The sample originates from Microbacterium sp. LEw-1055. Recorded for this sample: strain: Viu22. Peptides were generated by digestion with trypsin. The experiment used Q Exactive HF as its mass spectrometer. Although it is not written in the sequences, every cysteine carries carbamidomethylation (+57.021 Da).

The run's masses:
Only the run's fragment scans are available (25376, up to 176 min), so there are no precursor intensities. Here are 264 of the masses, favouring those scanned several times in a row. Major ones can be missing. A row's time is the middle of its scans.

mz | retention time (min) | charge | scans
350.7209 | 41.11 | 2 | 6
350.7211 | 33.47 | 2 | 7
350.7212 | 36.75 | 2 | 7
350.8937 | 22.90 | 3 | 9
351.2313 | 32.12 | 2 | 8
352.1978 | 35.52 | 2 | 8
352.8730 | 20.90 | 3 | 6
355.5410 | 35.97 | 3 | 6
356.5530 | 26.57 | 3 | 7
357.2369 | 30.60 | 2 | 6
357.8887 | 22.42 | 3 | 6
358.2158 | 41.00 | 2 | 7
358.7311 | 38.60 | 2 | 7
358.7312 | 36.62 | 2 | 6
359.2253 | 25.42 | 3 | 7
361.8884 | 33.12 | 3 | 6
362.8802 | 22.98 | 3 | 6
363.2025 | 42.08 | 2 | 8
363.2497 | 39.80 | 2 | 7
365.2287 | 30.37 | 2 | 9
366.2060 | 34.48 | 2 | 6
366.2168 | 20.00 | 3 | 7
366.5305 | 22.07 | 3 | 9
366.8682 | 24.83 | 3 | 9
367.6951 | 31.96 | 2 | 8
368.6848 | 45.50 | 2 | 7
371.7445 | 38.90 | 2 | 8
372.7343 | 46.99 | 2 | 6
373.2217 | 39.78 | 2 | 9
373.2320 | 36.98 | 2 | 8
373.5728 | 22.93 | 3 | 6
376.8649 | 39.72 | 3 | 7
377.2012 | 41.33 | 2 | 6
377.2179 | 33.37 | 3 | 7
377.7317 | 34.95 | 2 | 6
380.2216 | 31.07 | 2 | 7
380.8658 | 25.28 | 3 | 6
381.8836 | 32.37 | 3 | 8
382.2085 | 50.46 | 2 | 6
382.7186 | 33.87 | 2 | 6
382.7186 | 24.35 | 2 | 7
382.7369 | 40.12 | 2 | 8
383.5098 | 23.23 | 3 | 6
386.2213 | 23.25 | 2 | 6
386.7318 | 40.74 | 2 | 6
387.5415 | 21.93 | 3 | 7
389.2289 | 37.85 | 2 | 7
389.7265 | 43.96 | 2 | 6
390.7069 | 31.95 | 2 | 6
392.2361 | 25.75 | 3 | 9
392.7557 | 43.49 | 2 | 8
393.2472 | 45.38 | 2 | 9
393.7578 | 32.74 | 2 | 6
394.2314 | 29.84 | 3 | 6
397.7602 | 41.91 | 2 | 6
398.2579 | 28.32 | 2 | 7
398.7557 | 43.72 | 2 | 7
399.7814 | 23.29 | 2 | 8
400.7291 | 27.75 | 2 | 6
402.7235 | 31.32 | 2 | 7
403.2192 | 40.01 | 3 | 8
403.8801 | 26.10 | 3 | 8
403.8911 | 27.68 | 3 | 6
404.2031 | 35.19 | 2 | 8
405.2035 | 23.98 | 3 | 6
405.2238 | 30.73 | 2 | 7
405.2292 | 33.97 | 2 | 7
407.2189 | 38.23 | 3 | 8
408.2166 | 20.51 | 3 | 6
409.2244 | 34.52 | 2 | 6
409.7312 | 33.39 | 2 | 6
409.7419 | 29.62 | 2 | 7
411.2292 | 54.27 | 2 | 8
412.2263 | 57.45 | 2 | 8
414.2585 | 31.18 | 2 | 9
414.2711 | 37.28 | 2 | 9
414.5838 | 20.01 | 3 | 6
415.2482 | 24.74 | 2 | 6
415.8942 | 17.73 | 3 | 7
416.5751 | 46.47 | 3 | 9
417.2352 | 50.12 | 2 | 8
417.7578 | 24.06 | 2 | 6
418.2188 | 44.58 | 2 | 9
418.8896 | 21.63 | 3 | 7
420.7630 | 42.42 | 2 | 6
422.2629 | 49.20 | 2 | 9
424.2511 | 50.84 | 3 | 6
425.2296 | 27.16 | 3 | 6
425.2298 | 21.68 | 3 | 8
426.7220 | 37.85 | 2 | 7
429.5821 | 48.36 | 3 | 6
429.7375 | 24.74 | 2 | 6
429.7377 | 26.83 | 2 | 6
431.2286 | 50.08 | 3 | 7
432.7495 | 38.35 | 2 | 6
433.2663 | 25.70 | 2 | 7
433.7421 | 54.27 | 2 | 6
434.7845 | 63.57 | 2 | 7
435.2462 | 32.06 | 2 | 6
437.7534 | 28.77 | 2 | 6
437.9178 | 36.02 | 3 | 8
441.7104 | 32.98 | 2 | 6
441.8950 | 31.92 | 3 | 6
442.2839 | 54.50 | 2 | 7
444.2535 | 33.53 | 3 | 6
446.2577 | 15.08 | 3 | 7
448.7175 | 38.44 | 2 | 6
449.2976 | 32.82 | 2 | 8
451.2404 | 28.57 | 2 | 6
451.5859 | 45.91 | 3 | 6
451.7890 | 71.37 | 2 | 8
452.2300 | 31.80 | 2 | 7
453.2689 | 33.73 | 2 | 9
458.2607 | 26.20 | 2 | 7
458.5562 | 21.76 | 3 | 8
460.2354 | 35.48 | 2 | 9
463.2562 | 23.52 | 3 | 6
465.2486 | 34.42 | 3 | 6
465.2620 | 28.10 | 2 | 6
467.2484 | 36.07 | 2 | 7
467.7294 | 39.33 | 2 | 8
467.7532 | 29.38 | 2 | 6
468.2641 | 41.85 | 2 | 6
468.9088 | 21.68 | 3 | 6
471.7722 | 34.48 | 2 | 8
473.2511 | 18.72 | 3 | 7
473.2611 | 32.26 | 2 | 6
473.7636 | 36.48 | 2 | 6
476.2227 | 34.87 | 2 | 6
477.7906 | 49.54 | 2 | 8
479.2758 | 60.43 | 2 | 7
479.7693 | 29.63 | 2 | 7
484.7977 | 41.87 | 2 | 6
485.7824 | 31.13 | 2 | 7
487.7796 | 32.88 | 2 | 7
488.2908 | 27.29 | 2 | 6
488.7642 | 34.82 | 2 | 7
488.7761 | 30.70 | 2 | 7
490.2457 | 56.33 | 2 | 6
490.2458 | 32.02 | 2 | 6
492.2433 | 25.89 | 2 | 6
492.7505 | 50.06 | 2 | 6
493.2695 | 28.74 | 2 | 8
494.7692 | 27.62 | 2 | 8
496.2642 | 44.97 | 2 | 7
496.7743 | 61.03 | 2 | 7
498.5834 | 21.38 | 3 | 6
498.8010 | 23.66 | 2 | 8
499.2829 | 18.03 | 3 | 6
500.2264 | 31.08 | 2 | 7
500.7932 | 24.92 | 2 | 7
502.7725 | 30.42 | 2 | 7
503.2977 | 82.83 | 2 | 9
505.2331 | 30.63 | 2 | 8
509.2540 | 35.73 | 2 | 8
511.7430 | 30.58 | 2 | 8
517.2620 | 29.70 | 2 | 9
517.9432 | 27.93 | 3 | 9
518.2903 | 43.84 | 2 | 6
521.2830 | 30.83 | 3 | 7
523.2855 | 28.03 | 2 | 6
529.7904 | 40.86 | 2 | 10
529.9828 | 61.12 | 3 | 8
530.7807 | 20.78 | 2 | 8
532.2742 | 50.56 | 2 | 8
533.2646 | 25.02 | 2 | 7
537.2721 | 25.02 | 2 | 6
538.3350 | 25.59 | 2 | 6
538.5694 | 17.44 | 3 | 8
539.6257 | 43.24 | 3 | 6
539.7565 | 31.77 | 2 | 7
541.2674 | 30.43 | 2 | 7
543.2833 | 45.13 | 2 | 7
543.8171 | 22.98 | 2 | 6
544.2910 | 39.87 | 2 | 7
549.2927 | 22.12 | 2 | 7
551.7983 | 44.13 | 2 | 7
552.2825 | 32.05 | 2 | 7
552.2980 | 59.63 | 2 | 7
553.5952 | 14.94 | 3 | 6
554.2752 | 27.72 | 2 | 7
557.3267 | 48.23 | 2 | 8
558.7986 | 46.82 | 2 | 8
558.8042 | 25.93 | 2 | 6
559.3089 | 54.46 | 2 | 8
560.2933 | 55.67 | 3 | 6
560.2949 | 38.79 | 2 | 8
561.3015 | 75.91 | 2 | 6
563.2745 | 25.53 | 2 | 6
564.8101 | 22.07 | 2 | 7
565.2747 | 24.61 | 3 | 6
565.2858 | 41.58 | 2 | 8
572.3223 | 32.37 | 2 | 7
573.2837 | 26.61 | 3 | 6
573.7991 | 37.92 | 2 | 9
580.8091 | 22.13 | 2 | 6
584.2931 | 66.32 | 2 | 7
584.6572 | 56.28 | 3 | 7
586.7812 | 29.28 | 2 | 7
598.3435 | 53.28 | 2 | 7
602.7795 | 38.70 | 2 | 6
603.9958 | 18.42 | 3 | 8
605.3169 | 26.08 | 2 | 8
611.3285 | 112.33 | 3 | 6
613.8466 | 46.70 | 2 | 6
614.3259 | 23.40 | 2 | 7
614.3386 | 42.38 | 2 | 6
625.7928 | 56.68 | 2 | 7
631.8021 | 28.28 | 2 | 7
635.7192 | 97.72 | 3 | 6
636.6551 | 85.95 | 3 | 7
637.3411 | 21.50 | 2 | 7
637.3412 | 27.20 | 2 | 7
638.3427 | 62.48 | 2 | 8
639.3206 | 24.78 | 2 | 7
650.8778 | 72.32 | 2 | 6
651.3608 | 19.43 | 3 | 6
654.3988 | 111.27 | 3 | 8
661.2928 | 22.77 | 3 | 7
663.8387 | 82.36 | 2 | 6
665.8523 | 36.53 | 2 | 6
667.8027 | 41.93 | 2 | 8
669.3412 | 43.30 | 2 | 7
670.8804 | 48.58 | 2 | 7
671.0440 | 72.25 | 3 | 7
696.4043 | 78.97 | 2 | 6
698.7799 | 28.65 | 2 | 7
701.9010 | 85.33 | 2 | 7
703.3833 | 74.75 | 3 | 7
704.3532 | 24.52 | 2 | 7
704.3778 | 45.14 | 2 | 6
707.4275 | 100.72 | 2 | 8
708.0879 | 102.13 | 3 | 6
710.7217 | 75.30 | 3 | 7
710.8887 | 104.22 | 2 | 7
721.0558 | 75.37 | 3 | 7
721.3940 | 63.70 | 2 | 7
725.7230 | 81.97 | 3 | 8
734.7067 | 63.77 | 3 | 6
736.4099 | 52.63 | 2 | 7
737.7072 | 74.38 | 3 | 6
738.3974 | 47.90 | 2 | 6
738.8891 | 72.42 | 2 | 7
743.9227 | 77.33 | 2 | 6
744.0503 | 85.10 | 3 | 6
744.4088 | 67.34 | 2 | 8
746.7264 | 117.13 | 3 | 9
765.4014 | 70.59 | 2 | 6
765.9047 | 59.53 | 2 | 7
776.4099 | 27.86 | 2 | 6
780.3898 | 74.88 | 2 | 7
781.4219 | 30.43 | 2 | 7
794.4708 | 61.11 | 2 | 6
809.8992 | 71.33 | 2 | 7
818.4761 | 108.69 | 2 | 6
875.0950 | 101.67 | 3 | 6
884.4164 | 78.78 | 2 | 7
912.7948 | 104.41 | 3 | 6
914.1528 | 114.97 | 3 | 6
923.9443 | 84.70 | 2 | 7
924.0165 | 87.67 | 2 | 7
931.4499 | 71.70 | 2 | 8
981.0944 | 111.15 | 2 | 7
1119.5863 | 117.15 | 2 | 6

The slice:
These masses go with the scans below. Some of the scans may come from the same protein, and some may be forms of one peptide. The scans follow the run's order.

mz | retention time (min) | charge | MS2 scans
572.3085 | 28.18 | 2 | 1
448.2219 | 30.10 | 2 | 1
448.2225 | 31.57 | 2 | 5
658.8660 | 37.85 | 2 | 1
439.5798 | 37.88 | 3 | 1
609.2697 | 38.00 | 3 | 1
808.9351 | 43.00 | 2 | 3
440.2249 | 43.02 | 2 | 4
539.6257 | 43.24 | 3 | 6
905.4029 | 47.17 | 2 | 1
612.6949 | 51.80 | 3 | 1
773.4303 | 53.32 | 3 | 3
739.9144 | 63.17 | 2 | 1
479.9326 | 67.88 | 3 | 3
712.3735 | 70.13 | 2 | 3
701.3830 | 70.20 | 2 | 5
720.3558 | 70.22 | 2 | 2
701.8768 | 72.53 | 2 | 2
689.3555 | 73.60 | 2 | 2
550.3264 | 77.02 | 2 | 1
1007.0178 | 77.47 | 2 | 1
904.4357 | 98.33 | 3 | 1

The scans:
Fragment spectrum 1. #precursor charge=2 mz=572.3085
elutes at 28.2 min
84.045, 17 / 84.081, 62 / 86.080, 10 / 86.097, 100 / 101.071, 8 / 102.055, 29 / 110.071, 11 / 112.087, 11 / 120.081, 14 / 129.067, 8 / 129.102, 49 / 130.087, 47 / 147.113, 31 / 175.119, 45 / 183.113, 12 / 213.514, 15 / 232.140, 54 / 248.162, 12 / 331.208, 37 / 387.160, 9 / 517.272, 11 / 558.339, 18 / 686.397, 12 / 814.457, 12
Candidate: LSEQQNIVGR (secure, 99%)
Fragment assignments:
84.045, 17 [imm(E-H2O)] / 84.081, 62 [?] / 86.080, 10 [?] / 86.097, 100 [imm(L/I)] / 101.071, 8 [imm(Q)] / 102.055, 29 [imm(E)] / 110.071, 11 [?] / 112.087, 11 [imm(R-NH3)] / 120.081, 14 [?] / 129.067, 8 [?] / 129.102, 49 [?] / 130.087, 47 [?] / 147.113, 31 [?] / 175.119, 45 [y1] / 183.113, 12 [b2-H2O] / 213.514, 15 [?] / 232.140, 54 [y2] / 248.162, 12 [?] / 331.208, 37 [y3] / 387.160, 9 [?] / 517.272, 11 [?] / 558.339, 18 [y5] / 686.397, 12 [y6] / 814.457, 12 [y7]

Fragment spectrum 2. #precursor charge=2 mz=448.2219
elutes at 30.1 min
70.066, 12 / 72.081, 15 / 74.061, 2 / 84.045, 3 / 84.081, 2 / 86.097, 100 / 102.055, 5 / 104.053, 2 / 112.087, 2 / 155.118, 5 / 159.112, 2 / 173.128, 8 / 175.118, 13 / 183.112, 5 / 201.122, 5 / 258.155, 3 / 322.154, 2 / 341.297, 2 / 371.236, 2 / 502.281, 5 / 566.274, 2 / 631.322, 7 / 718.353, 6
Candidate: LSEMIM[Oxidation]R (probable, 90%) or LSEM[Oxidation]IMR (outside chance, 5%)
Same sequence; the site is what is uncertain.
Fragment assignments under the best match:
70.066, 12 [?] / 72.081, 15 [?] / 74.061, 2 [?] / 84.045, 3 [imm(E-H2O)] / 84.081, 2 [?] / 86.097, 100 [imm(L/I)] / 102.055, 5 [imm(E)] / 104.053, 2 [imm(M)] / 112.087, 2 [imm(R-NH3)] / 155.118, 5 [?] / 159.112, 2 [?] / 173.128, 8 [a2] / 175.118, 13 [y1] / 183.112, 5 [b2-H2O] / 201.122, 5 [b2] / 258.155, 3 [y2-CH4SO] / 322.154, 2 [y2] / 341.297, 2 [?] / 371.236, 2 [?] / 502.281, 5 [y4-CH4SO] / 566.274, 2 [y4] / 631.322, 7 [y5-CH4SO] / 718.353, 6 [y6-CH4SO]

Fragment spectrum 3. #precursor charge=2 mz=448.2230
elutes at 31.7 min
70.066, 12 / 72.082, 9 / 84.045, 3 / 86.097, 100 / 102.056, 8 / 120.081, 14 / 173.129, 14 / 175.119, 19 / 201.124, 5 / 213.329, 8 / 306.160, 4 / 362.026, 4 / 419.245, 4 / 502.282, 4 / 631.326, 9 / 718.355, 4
Candidate: LSEM[Oxidation]IMR (secure, 98%)
Fragment assignments:
70.066, 12 [?] / 72.082, 9 [?] / 84.045, 3 [imm(E-H2O)] / 86.097, 100 [imm(L/I)] / 102.056, 8 [imm(E)] / 120.081, 14 [?] / 173.129, 14 [a2] / 175.119, 19 [y1] / 201.124, 5 [b2] / 213.329, 8 [?] / 306.160, 4 [y2] / 362.026, 4 [?] / 419.245, 4 [y3] / 502.282, 4 [y4-CH4SO] / 631.326, 9 [y5-CH4SO] / 718.355, 4 [y6-CH4SO]

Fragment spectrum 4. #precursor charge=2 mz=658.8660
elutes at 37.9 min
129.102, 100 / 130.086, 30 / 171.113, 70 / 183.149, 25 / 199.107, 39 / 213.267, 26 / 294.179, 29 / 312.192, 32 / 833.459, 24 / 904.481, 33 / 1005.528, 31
Candidate: TPLTAGAMGEIKK (probable, 90%)
Fragment assignments:
129.102, 100 [y1-H2O] / 130.086, 30 [y1-NH3] / 171.113, 70 [a2] / 183.149, 25 [?] / 199.107, 39 [b2] / 213.267, 26 [?] / 294.179, 29 [b3-H2O] / 312.192, 32 [b3] / 833.459, 24 [y8] / 904.481, 33 [y9] / 1005.528, 31 [y10]

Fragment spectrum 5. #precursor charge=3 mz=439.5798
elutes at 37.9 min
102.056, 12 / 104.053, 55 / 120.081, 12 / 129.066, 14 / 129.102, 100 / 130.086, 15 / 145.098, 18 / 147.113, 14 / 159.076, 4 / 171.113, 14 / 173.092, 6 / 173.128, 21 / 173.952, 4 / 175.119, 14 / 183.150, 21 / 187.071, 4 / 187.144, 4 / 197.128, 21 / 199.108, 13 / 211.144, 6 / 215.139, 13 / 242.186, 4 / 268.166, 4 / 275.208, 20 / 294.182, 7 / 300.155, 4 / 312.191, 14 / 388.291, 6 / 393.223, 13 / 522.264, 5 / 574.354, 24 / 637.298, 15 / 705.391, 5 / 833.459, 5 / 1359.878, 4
Same neutral mass as scan 4, in a different charge state and at about the same time. Recurring here: scan 4's b2, b3 and y8.
Candidate: TPLTAGAMGEIKK (secure, 99%)
Fragment assignments:
102.056, 12 [imm(E)] / 104.053, 55 [imm(M)] / 120.081, 12 [?] / 129.066, 14 [?] / 129.102, 100 [y1-H2O] / 130.086, 15 [y1-NH3] / 145.098, 18 [?] / 147.113, 14 [y1] / 159.076, 4 [?] / 171.113, 14 [a2] / 173.092, 6 [?] / 173.128, 21 [?] / 173.952, 4 [?] / 175.119, 14 [?] / 183.150, 21 [?] / 187.071, 4 [?] / 187.144, 4 [?] / 197.128, 21 [?] / 199.108, 13 [b2] / 211.144, 6 [?] / 215.139, 13 [?] / 242.186, 4 [?] / 268.166, 4 [?] / 275.208, 20 [y2] / 294.182, 7 [b3-H2O] / 300.155, 4 [internal GEI] / 312.191, 14 [b3] / 388.291, 6 [y3] / 393.223, 13 [?] / 522.264, 5 [?] / 574.354, 24 [y5] / 637.298, 15 [?] / 705.391, 5 [y6] / 833.459, 5 [y8] / 1359.878, 4 [?]

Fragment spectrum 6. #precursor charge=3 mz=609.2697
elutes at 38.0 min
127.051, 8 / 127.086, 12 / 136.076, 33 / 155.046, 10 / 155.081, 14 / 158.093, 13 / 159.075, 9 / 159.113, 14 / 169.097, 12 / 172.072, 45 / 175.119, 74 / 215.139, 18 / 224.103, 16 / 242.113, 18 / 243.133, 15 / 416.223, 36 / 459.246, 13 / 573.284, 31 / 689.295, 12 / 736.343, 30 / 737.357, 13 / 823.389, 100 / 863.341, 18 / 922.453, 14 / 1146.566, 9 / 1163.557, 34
Candidate: NGGTM[Oxidation]ADPGSVSYNFHR (secure, 99%)
Fragment assignments:
127.051, 8 [?] / 127.086, 12 [internal PG-CO] / 136.076, 33 [imm(Y)] / 155.046, 10 [b2-NH3] / 155.081, 14 [internal PG] / 158.093, 13 [y1-NH3] / 159.075, 9 [internal GT] / 159.113, 14 [?] / 169.097, 12 [?] / 172.072, 45 [b2] / 175.119, 74 [y1] / 215.139, 18 [?] / 224.103, 16 [internal PGS-H2O] / 242.113, 18 [internal PGS] / 243.133, 15 [?] / 416.223, 36 [?] / 459.246, 13 [y3] / 573.284, 31 [y4] / 689.295, 12 [?] / 736.343, 30 [y5] / 737.357, 13 [?] / 823.389, 100 [y6] / 863.341, 18 [?] / 922.453, 14 [y7] / 1146.566, 9 [?] / 1163.557, 34 [y10]

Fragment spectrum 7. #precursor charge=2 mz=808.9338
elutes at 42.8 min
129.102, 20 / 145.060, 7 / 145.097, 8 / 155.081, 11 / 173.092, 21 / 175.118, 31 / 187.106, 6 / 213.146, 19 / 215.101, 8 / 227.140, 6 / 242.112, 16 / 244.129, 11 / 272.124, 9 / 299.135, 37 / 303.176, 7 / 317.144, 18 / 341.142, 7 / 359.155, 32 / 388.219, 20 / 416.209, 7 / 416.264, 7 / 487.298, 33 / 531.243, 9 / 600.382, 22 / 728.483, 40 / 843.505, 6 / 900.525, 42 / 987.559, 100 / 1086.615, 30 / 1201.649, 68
Candidate: ATSGVDVSGDKIALQR (secure, 99%)
Fragment assignments:
129.102, 20 [?] / 145.060, 7 [internal SG] / 145.097, 8 [a2] / 155.081, 11 [b2-H2O] / 173.092, 21 [b2] / 175.118, 31 [y1] / 187.106, 6 [internal VS] / 213.146, 19 [?] / 215.101, 8 [internal VD] / 227.140, 6 [?] / 242.112, 16 [b3-H2O] / 244.129, 11 [internal DK] / 272.124, 9 [internal GVD] / 299.135, 37 [b4-H2O] / 303.176, 7 [y2] / 317.144, 18 [b4] / 341.142, 7 [?] / 359.155, 32 [internal SGVD] / 388.219, 20 [a5] / 416.209, 7 [b5] / 416.264, 7 [y3] / 487.298, 33 [y4] / 531.243, 9 [b6] / 600.382, 22 [y5] / 728.483, 40 [y6] / 843.505, 6 [y7] / 900.525, 42 [y8] / 987.559, 100 [y9] / 1086.615, 30 [y10] / 1201.649, 68 [y11]

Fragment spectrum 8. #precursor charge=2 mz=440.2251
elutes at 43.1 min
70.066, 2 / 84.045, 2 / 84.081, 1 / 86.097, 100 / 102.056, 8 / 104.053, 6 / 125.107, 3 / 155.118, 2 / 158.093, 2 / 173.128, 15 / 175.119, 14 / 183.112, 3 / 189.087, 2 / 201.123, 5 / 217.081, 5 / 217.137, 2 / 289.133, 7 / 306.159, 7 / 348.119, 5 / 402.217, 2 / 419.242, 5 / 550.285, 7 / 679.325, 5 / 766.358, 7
Compared with scan 2, this peptide measures about 15.99 Da lighter. Recurring here: scan 2's b2 and y1. Shifted by that mass: that scan's y2 to 306.159, y4 to 550.285.
Candidate: LSEMIMR (secure, 99%)
Fragment assignments:
70.066, 2 [?] / 84.045, 2 [imm(E-H2O)] / 84.081, 1 [?] / 86.097, 100 [imm(L/I)] / 102.056, 8 [imm(E)] / 104.053, 6 [imm(M)] / 125.107, 3 [?] / 155.118, 2 [?] / 158.093, 2 [y1-NH3] / 173.128, 15 [a2] / 175.119, 14 [y1] / 183.112, 3 [b2-H2O] / 189.087, 2 [internal SE-CO] / 201.123, 5 [b2] / 217.081, 5 [internal SE] / 217.137, 2 [?] / 289.133, 7 [y2-NH3] / 306.159, 7 [y2] / 348.119, 5 [internal SEM] / 402.217, 2 [y3-NH3] / 419.242, 5 [y3] / 550.285, 7 [y4] / 679.325, 5 [y5] / 766.358, 7 [y6]

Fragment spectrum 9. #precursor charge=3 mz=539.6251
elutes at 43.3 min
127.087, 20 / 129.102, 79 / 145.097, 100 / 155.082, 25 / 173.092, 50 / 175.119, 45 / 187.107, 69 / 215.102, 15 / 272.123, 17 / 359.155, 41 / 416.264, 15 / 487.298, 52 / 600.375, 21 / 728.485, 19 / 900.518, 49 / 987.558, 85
Same neutral mass as scan 7, in a different charge state. Shared peaks include that scan's b2, y1, y3, y4, y5, y6, y8 and y9.
Candidate: ATSGVDVSGDKIALQR (secure, 99%)
Fragment assignments:
127.087, 20 [?] / 129.102, 79 [?] / 145.097, 100 [a2] / 155.082, 25 [b2-H2O] / 173.092, 50 [b2] / 175.119, 45 [y1] / 187.107, 69 [internal VS] / 215.102, 15 [internal VD] / 272.123, 17 [internal GVD] / 359.155, 41 [internal SGVD] / 416.264, 15 [y3] / 487.298, 52 [y4] / 600.375, 21 [y5] / 728.485, 19 [y6] / 900.518, 49 [y8] / 987.558, 85 [y9]

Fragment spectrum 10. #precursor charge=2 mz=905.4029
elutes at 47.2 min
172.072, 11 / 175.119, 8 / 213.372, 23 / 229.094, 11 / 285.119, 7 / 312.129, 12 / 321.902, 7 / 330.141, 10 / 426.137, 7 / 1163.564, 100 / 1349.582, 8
Against scan 6, this peptide measures about 16.00 Da lighter. The peaks in common include that scan's b2, y1 and y10.
Candidate: NGGTMADPGSVSYNFHR (probable, 90%)
Fragment assignments:
172.072, 11 [b2] / 175.119, 8 [y1] / 213.372, 23 [?] / 229.094, 11 [b3] / 285.119, 7 [?] / 312.129, 12 [b4-H2O] / 321.902, 7 [?] / 330.141, 10 [b4] / 426.137, 7 [?] / 1163.564, 100 [y10] / 1349.582, 8 [?]

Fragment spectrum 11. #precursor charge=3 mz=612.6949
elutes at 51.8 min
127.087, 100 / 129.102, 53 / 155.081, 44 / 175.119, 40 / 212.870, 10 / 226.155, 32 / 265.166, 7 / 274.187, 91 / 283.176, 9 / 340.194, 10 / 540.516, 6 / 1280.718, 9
Candidate: GPKGELTLTVARPIEVR (probable, 90%)
Fragment assignments:
127.087, 100 [a2] / 129.102, 53 [?] / 155.081, 44 [b2] / 175.119, 40 [y1] / 212.870, 10 [?] / 226.155, 32 [internal PK] / 265.166, 7 [b3-H2O] / 274.187, 91 [y2] / 283.176, 9 [b3] / 340.194, 10 [b4] / 540.516, 6 [?] / 1280.718, 9 [?]

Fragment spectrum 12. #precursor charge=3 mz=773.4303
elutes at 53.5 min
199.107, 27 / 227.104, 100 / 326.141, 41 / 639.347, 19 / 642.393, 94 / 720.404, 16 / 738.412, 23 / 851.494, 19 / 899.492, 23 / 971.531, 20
Candidate: TSHITVVLATPEVADAAPAAQKK (probable, 90%)
Fragment assignments:
199.107, 27 [internal TP] / 227.104, 100 [internal PE] / 326.141, 41 [b3] / 639.347, 19 [b6] / 642.393, 94 [y6] / 720.404, 16 [b7-H2O] / 738.412, 23 [b7] / 851.494, 19 [b8] / 899.492, 23 [y9] / 971.531, 20 [?]

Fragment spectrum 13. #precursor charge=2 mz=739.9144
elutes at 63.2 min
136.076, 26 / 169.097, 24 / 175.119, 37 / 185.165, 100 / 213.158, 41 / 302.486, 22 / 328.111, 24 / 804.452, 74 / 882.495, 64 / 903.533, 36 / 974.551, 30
Candidate: LVEYAVTSQVITR (probable, 90%)
Fragment assignments:
136.076, 26 [imm(Y)] / 169.097, 24 [?] / 175.119, 37 [y1] / 185.165, 100 [a2] / 213.158, 41 [b2] / 302.486, 22 [?] / 328.111, 24 [?] / 804.452, 74 [y7] / 882.495, 64 [?] / 903.533, 36 [y8] / 974.551, 30 [y9]

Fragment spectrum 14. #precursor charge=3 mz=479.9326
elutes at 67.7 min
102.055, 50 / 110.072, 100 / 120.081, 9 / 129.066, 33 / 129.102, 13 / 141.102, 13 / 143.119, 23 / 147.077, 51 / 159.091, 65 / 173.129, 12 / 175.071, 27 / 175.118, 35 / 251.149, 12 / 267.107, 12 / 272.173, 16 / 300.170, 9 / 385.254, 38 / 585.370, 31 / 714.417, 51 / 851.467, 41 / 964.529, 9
Candidate: SSIWLHESIPLR (secure, 99%)
Fragment assignments:
102.055, 50 [imm(E)] / 110.072, 100 [imm(H)] / 120.081, 9 [?] / 129.066, 33 [?] / 129.102, 13 [?] / 141.102, 13 [?] / 143.119, 23 [?] / 147.077, 51 [a2] / 159.091, 65 [imm(W)] / 173.129, 12 [?] / 175.071, 27 [b2] / 175.118, 35 [y1] / 251.149, 12 [internal LH] / 267.107, 12 [internal HE] / 272.173, 16 [internal IW-CO] / 300.170, 9 [internal IW] / 385.254, 38 [y3] / 585.370, 31 [y5] / 714.417, 51 [y6] / 851.467, 41 [y7] / 964.529, 9 [?]

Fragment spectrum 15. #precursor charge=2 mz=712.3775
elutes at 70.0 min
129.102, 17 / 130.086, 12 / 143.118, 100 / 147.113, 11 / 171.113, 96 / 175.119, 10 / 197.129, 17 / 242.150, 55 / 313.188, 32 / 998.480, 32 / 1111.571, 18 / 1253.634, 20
Candidate: AVAAISDELLNSAK with a sodium ion in place of a proton (+21.982 Da) (unlocalised) (uncertain, 40%)
Fragment assignments:
129.102, 17 [y1-H2O] / 130.086, 12 [y1-NH3] / 143.118, 100 [a2] / 147.113, 11 [y1] / 171.113, 96 [b2] / 175.119, 10 [?] / 197.129, 17 [?] / 242.150, 55 [b3] / 313.188, 32 [b4] / 998.480, 32 [y9] / 1111.571, 18 [y10] / 1253.634, 20 [y12]

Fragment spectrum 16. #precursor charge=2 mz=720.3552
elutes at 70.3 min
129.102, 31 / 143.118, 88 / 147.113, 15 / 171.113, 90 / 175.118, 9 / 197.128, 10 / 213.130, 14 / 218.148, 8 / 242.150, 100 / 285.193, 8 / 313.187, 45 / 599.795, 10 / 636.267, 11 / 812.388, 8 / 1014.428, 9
Candidate: AVAAISDELLNSAK, carrying a calcium ion in place of two protons (+37.947 Da) at an undetermined site (probable, 90%)
Fragment assignments:
129.102, 31 [y1-H2O] / 143.118, 88 [a2] / 147.113, 15 [y1] / 171.113, 90 [b2] / 175.118, 9 [?] / 197.128, 10 [?] / 213.130, 14 [?] / 218.148, 8 [y2] / 242.150, 100 [b3] / 285.193, 8 [a4] / 313.187, 45 [b4] / 599.795, 10 [y11++] / 636.267, 11 [?] / 812.388, 8 [y7] / 1014.428, 9 [y9]

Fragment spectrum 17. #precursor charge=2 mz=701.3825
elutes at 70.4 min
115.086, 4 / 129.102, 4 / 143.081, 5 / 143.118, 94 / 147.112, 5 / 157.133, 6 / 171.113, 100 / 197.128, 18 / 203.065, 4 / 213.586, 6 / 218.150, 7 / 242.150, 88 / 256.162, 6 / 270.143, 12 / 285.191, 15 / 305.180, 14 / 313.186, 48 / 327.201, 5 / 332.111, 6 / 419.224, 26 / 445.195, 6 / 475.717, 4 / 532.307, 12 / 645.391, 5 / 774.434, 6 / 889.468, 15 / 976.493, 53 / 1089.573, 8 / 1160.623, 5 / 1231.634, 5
Against scan 16, this peptide measures about 37.95 Da lighter. Recurring here: that scan's b2, b3, b4, y1 and y2. Shifted by that mass: scan 16's y7 to 774.434, y9 to 976.493.
Candidate: AVAAISDELLNSAK (secure, 99%)
Fragment assignments:
115.086, 4 [internal AA-CO] / 129.102, 4 [y1-H2O] / 143.081, 5 [internal AA] / 143.118, 94 [a2] / 147.112, 5 [y1] / 157.133, 6 [?] / 171.113, 100 [b2] / 197.128, 18 [?] / 203.065, 4 [internal SD] / 213.586, 6 [?] / 218.150, 7 [y2] / 242.150, 88 [b3] / 256.162, 6 [?] / 270.143, 12 [?] / 285.191, 15 [a4] / 305.180, 14 [y3] / 313.186, 48 [b4] / 327.201, 5 [?] / 332.111, 6 [internal SDE] / 419.224, 26 [y4] / 445.195, 6 [internal ISDE] / 475.717, 4 [?] / 532.307, 12 [y5] / 645.391, 5 [y6] / 774.434, 6 [y7] / 889.468, 15 [y8] / 976.493, 53 [y9] / 1089.573, 8 [y10] / 1160.623, 5 [y11] / 1231.634, 5 [?]

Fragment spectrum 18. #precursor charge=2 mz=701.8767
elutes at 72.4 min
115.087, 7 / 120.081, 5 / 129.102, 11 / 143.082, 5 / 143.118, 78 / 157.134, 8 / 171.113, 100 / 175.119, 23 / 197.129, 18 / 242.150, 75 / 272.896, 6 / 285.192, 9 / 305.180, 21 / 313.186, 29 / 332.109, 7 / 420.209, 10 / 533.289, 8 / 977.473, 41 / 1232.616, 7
Relative to scan 17, the neutral mass is about 0.99 Da heavier. Shared peaks include scan 17's b2, b3, b4 and y3. Moved by the same mass: scan 17's y4 to 420.209, y5 to 533.289, y9 to 977.473.
Candidate: AVAAISDELLN[Deamidated]SAK (secure, 99%)
Fragment assignments:
115.087, 7 [internal AA-CO] / 120.081, 5 [?] / 129.102, 11 [y1-H2O] / 143.082, 5 [internal AA] / 143.118, 78 [a2] / 157.134, 8 [?] / 171.113, 100 [b2] / 175.119, 23 [?] / 197.129, 18 [?] / 242.150, 75 [b3] / 272.896, 6 [?] / 285.192, 9 [a4] / 305.180, 21 [y3] / 313.186, 29 [b4] / 332.109, 7 [internal SDE] / 420.209, 10 [y4] / 533.289, 8 [y5] / 977.473, 41 [y9] / 1232.616, 7 [y12]

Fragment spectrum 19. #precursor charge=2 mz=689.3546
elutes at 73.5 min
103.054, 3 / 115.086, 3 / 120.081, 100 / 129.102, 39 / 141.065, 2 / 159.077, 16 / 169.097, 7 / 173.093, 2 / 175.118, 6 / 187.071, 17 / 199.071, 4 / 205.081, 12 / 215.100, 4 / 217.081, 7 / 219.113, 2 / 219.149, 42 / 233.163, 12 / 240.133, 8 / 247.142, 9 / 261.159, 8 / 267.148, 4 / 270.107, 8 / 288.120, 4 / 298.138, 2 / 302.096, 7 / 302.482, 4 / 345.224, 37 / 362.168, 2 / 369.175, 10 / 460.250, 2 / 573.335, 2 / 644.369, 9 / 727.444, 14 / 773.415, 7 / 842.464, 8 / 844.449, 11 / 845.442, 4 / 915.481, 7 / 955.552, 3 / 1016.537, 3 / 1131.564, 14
Candidate: FVDTAAEALDLRG (secure, 99%)
Fragment assignments:
103.054, 3 [?] / 115.086, 3 [?] / 120.081, 100 [imm(F)] / 129.102, 39 [?] / 141.065, 2 [?] / 159.077, 16 [?] / 169.097, 7 [?] / 173.093, 2 [internal TA] / 175.118, 6 [?] / 187.071, 17 [?] / 199.071, 4 [internal DT-H2O] / 205.081, 12 [?] / 215.100, 4 [internal VD] / 217.081, 7 [internal DT] / 219.113, 2 [?] / 219.149, 42 [a2] / 233.163, 12 [?] / 240.133, 8 [?] / 247.142, 9 [b2] / 261.159, 8 [?] / 267.148, 4 [?] / 270.107, 8 [internal DTA-H2O] / 288.120, 4 [internal DTA] / 298.138, 2 [?] / 302.096, 7 [?] / 302.482, 4 [?] / 345.224, 37 [y3] / 362.168, 2 [b3] / 369.175, 10 [?] / 460.250, 2 [y4] / 573.335, 2 [y5] / 644.369, 9 [y6] / 727.444, 14 [?] / 773.415, 7 [y7] / 842.464, 8 [?] / 844.449, 11 [y8] / 845.442, 4 [?] / 915.481, 7 [y9] / 955.552, 3 [?] / 1016.537, 3 [y10] / 1131.564, 14 [y11]

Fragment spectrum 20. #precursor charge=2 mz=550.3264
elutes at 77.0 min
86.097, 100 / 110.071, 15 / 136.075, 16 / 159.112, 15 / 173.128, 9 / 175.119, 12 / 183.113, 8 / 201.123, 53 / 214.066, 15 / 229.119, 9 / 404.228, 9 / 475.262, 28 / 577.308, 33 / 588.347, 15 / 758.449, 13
Candidate: EVLGLLAAASR (secure, 99%)
Fragment assignments:
86.097, 100 [imm(L/I)] / 110.071, 15 [?] / 136.075, 16 [?] / 159.112, 15 [?] / 173.128, 9 [?] / 175.119, 12 [y1] / 183.113, 8 [?] / 201.123, 53 [a2] / 214.066, 15 [?] / 229.119, 9 [b2] / 404.228, 9 [y4] / 475.262, 28 [y5] / 577.308, 33 [?] / 588.347, 15 [y6] / 758.449, 13 [y8]

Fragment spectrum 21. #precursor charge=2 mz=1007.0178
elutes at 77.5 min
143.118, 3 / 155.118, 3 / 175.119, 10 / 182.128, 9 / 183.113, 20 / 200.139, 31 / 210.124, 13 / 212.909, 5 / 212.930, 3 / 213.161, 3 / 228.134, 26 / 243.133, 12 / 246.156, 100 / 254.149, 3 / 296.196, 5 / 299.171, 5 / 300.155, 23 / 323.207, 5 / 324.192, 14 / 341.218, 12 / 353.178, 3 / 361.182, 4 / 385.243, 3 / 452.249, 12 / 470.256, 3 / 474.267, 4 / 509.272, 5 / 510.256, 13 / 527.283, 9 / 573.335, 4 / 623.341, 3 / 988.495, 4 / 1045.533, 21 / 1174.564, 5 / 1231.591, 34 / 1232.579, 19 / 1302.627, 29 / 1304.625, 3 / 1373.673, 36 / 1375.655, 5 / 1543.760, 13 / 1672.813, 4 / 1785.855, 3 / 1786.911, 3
Candidate: QVLEGIAAGEGSAQEVIDAR (secure, 99%)
Fragment assignments:
143.118, 3 [?] / 155.118, 3 [?] / 175.119, 10 [y1] / 182.128, 9 [?] / 183.113, 20 [?] / 200.139, 31 [a2] / 210.124, 13 [b2-H2O] / 212.909, 5 [?] / 212.930, 3 [?] / 213.161, 3 [internal VL] / 228.134, 26 [b2] / 243.133, 12 [internal LE] / 246.156, 100 [y2] / 254.149, 3 [?] / 296.196, 5 [?] / 299.171, 5 [?] / 300.155, 23 [internal LEG] / 323.207, 5 [b3-H2O] / 324.192, 14 [b3-NH3] / 341.218, 12 [b3] / 353.178, 3 [?] / 361.182, 4 [y3] / 385.243, 3 [?] / 452.249, 12 [b4-H2O] / 470.256, 3 [b4] / 474.267, 4 [y4] / 509.272, 5 [b5-H2O] / 510.256, 13 [b5-NH3] / 527.283, 9 [b5] / 573.335, 4 [y5] / 623.341, 3 [b6-NH3] / 988.495, 4 [?] / 1045.533, 21 [y10] / 1174.564, 5 [y11] / 1231.591, 34 [y12] / 1232.579, 19 [?] / 1302.627, 29 [y13] / 1304.625, 3 [?] / 1373.673, 36 [y14] / 1375.655, 5 [?] / 1543.760, 13 [y16] / 1672.813, 4 [y17] / 1785.855, 3 [?] / 1786.911, 3 [?]

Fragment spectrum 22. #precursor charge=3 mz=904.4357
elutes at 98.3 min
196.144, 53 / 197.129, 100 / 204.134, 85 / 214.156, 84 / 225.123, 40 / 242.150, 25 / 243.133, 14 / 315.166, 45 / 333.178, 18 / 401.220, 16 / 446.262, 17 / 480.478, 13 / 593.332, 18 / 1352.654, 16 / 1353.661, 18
Candidate: QLGFTDDQFGHISTGGGASLEFLEGK (uncertain, 60%)
Fragment assignments:
196.144, 53 [?] / 197.129, 100 [?] / 204.134, 85 [y2] / 214.156, 84 [a2] / 225.123, 40 [b2-NH3] / 242.150, 25 [b2] / 243.133, 14 [internal LE] / 315.166, 45 [y3-H2O] / 333.178, 18 [y3] / 401.220, 16 [?] / 446.262, 17 [y4] / 480.478, 13 [?] / 593.332, 18 [y5] / 1352.654, 16 [?] / 1353.661, 18 [?]

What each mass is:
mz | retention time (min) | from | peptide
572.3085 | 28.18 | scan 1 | LSEQQNIVGR
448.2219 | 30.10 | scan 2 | LSEMIM[Oxidation]R (site uncertain)
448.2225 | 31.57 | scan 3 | LSEM[Oxidation]IMR
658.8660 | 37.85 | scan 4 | TPLTAGAMGEIKK
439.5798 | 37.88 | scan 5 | TPLTAGAMGEIKK
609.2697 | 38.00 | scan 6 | NGGTM[Oxidation]ADPGSVSYNFHR
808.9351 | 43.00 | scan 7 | ATSGVDVSGDKIALQR
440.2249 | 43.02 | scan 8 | LSEMIMR
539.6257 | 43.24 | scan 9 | ATSGVDVSGDKIALQR
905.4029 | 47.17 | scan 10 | NGGTMADPGSVSYNFHR
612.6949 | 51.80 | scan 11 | GPKGELTLTVARPIEVR
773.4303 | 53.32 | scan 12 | TSHITVVLATPEVADAAPAAQKK
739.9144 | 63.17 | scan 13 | LVEYAVTSQVITR
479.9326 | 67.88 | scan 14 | SSIWLHESIPLR
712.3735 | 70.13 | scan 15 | AVAAISDELLNSAK with a sodium ion in place of a proton (+21.982 Da) (unlocalised) (only a guess)
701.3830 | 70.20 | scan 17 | AVAAISDELLNSAK
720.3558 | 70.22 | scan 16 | AVAAISDELLNSAK plus a calcium ion in place of two protons (+37.947 Da), site not determined
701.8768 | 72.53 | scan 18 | AVAAISDELLN[Deamidated]SAK
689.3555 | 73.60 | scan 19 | FVDTAAEALDLRG
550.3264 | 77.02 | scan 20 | EVLGLLAAASR
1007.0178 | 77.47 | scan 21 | QVLEGIAAGEGSAQEVIDAR
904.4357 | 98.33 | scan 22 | QLGFTDDQFGHISTGGGASLEFLEGK (uncertain)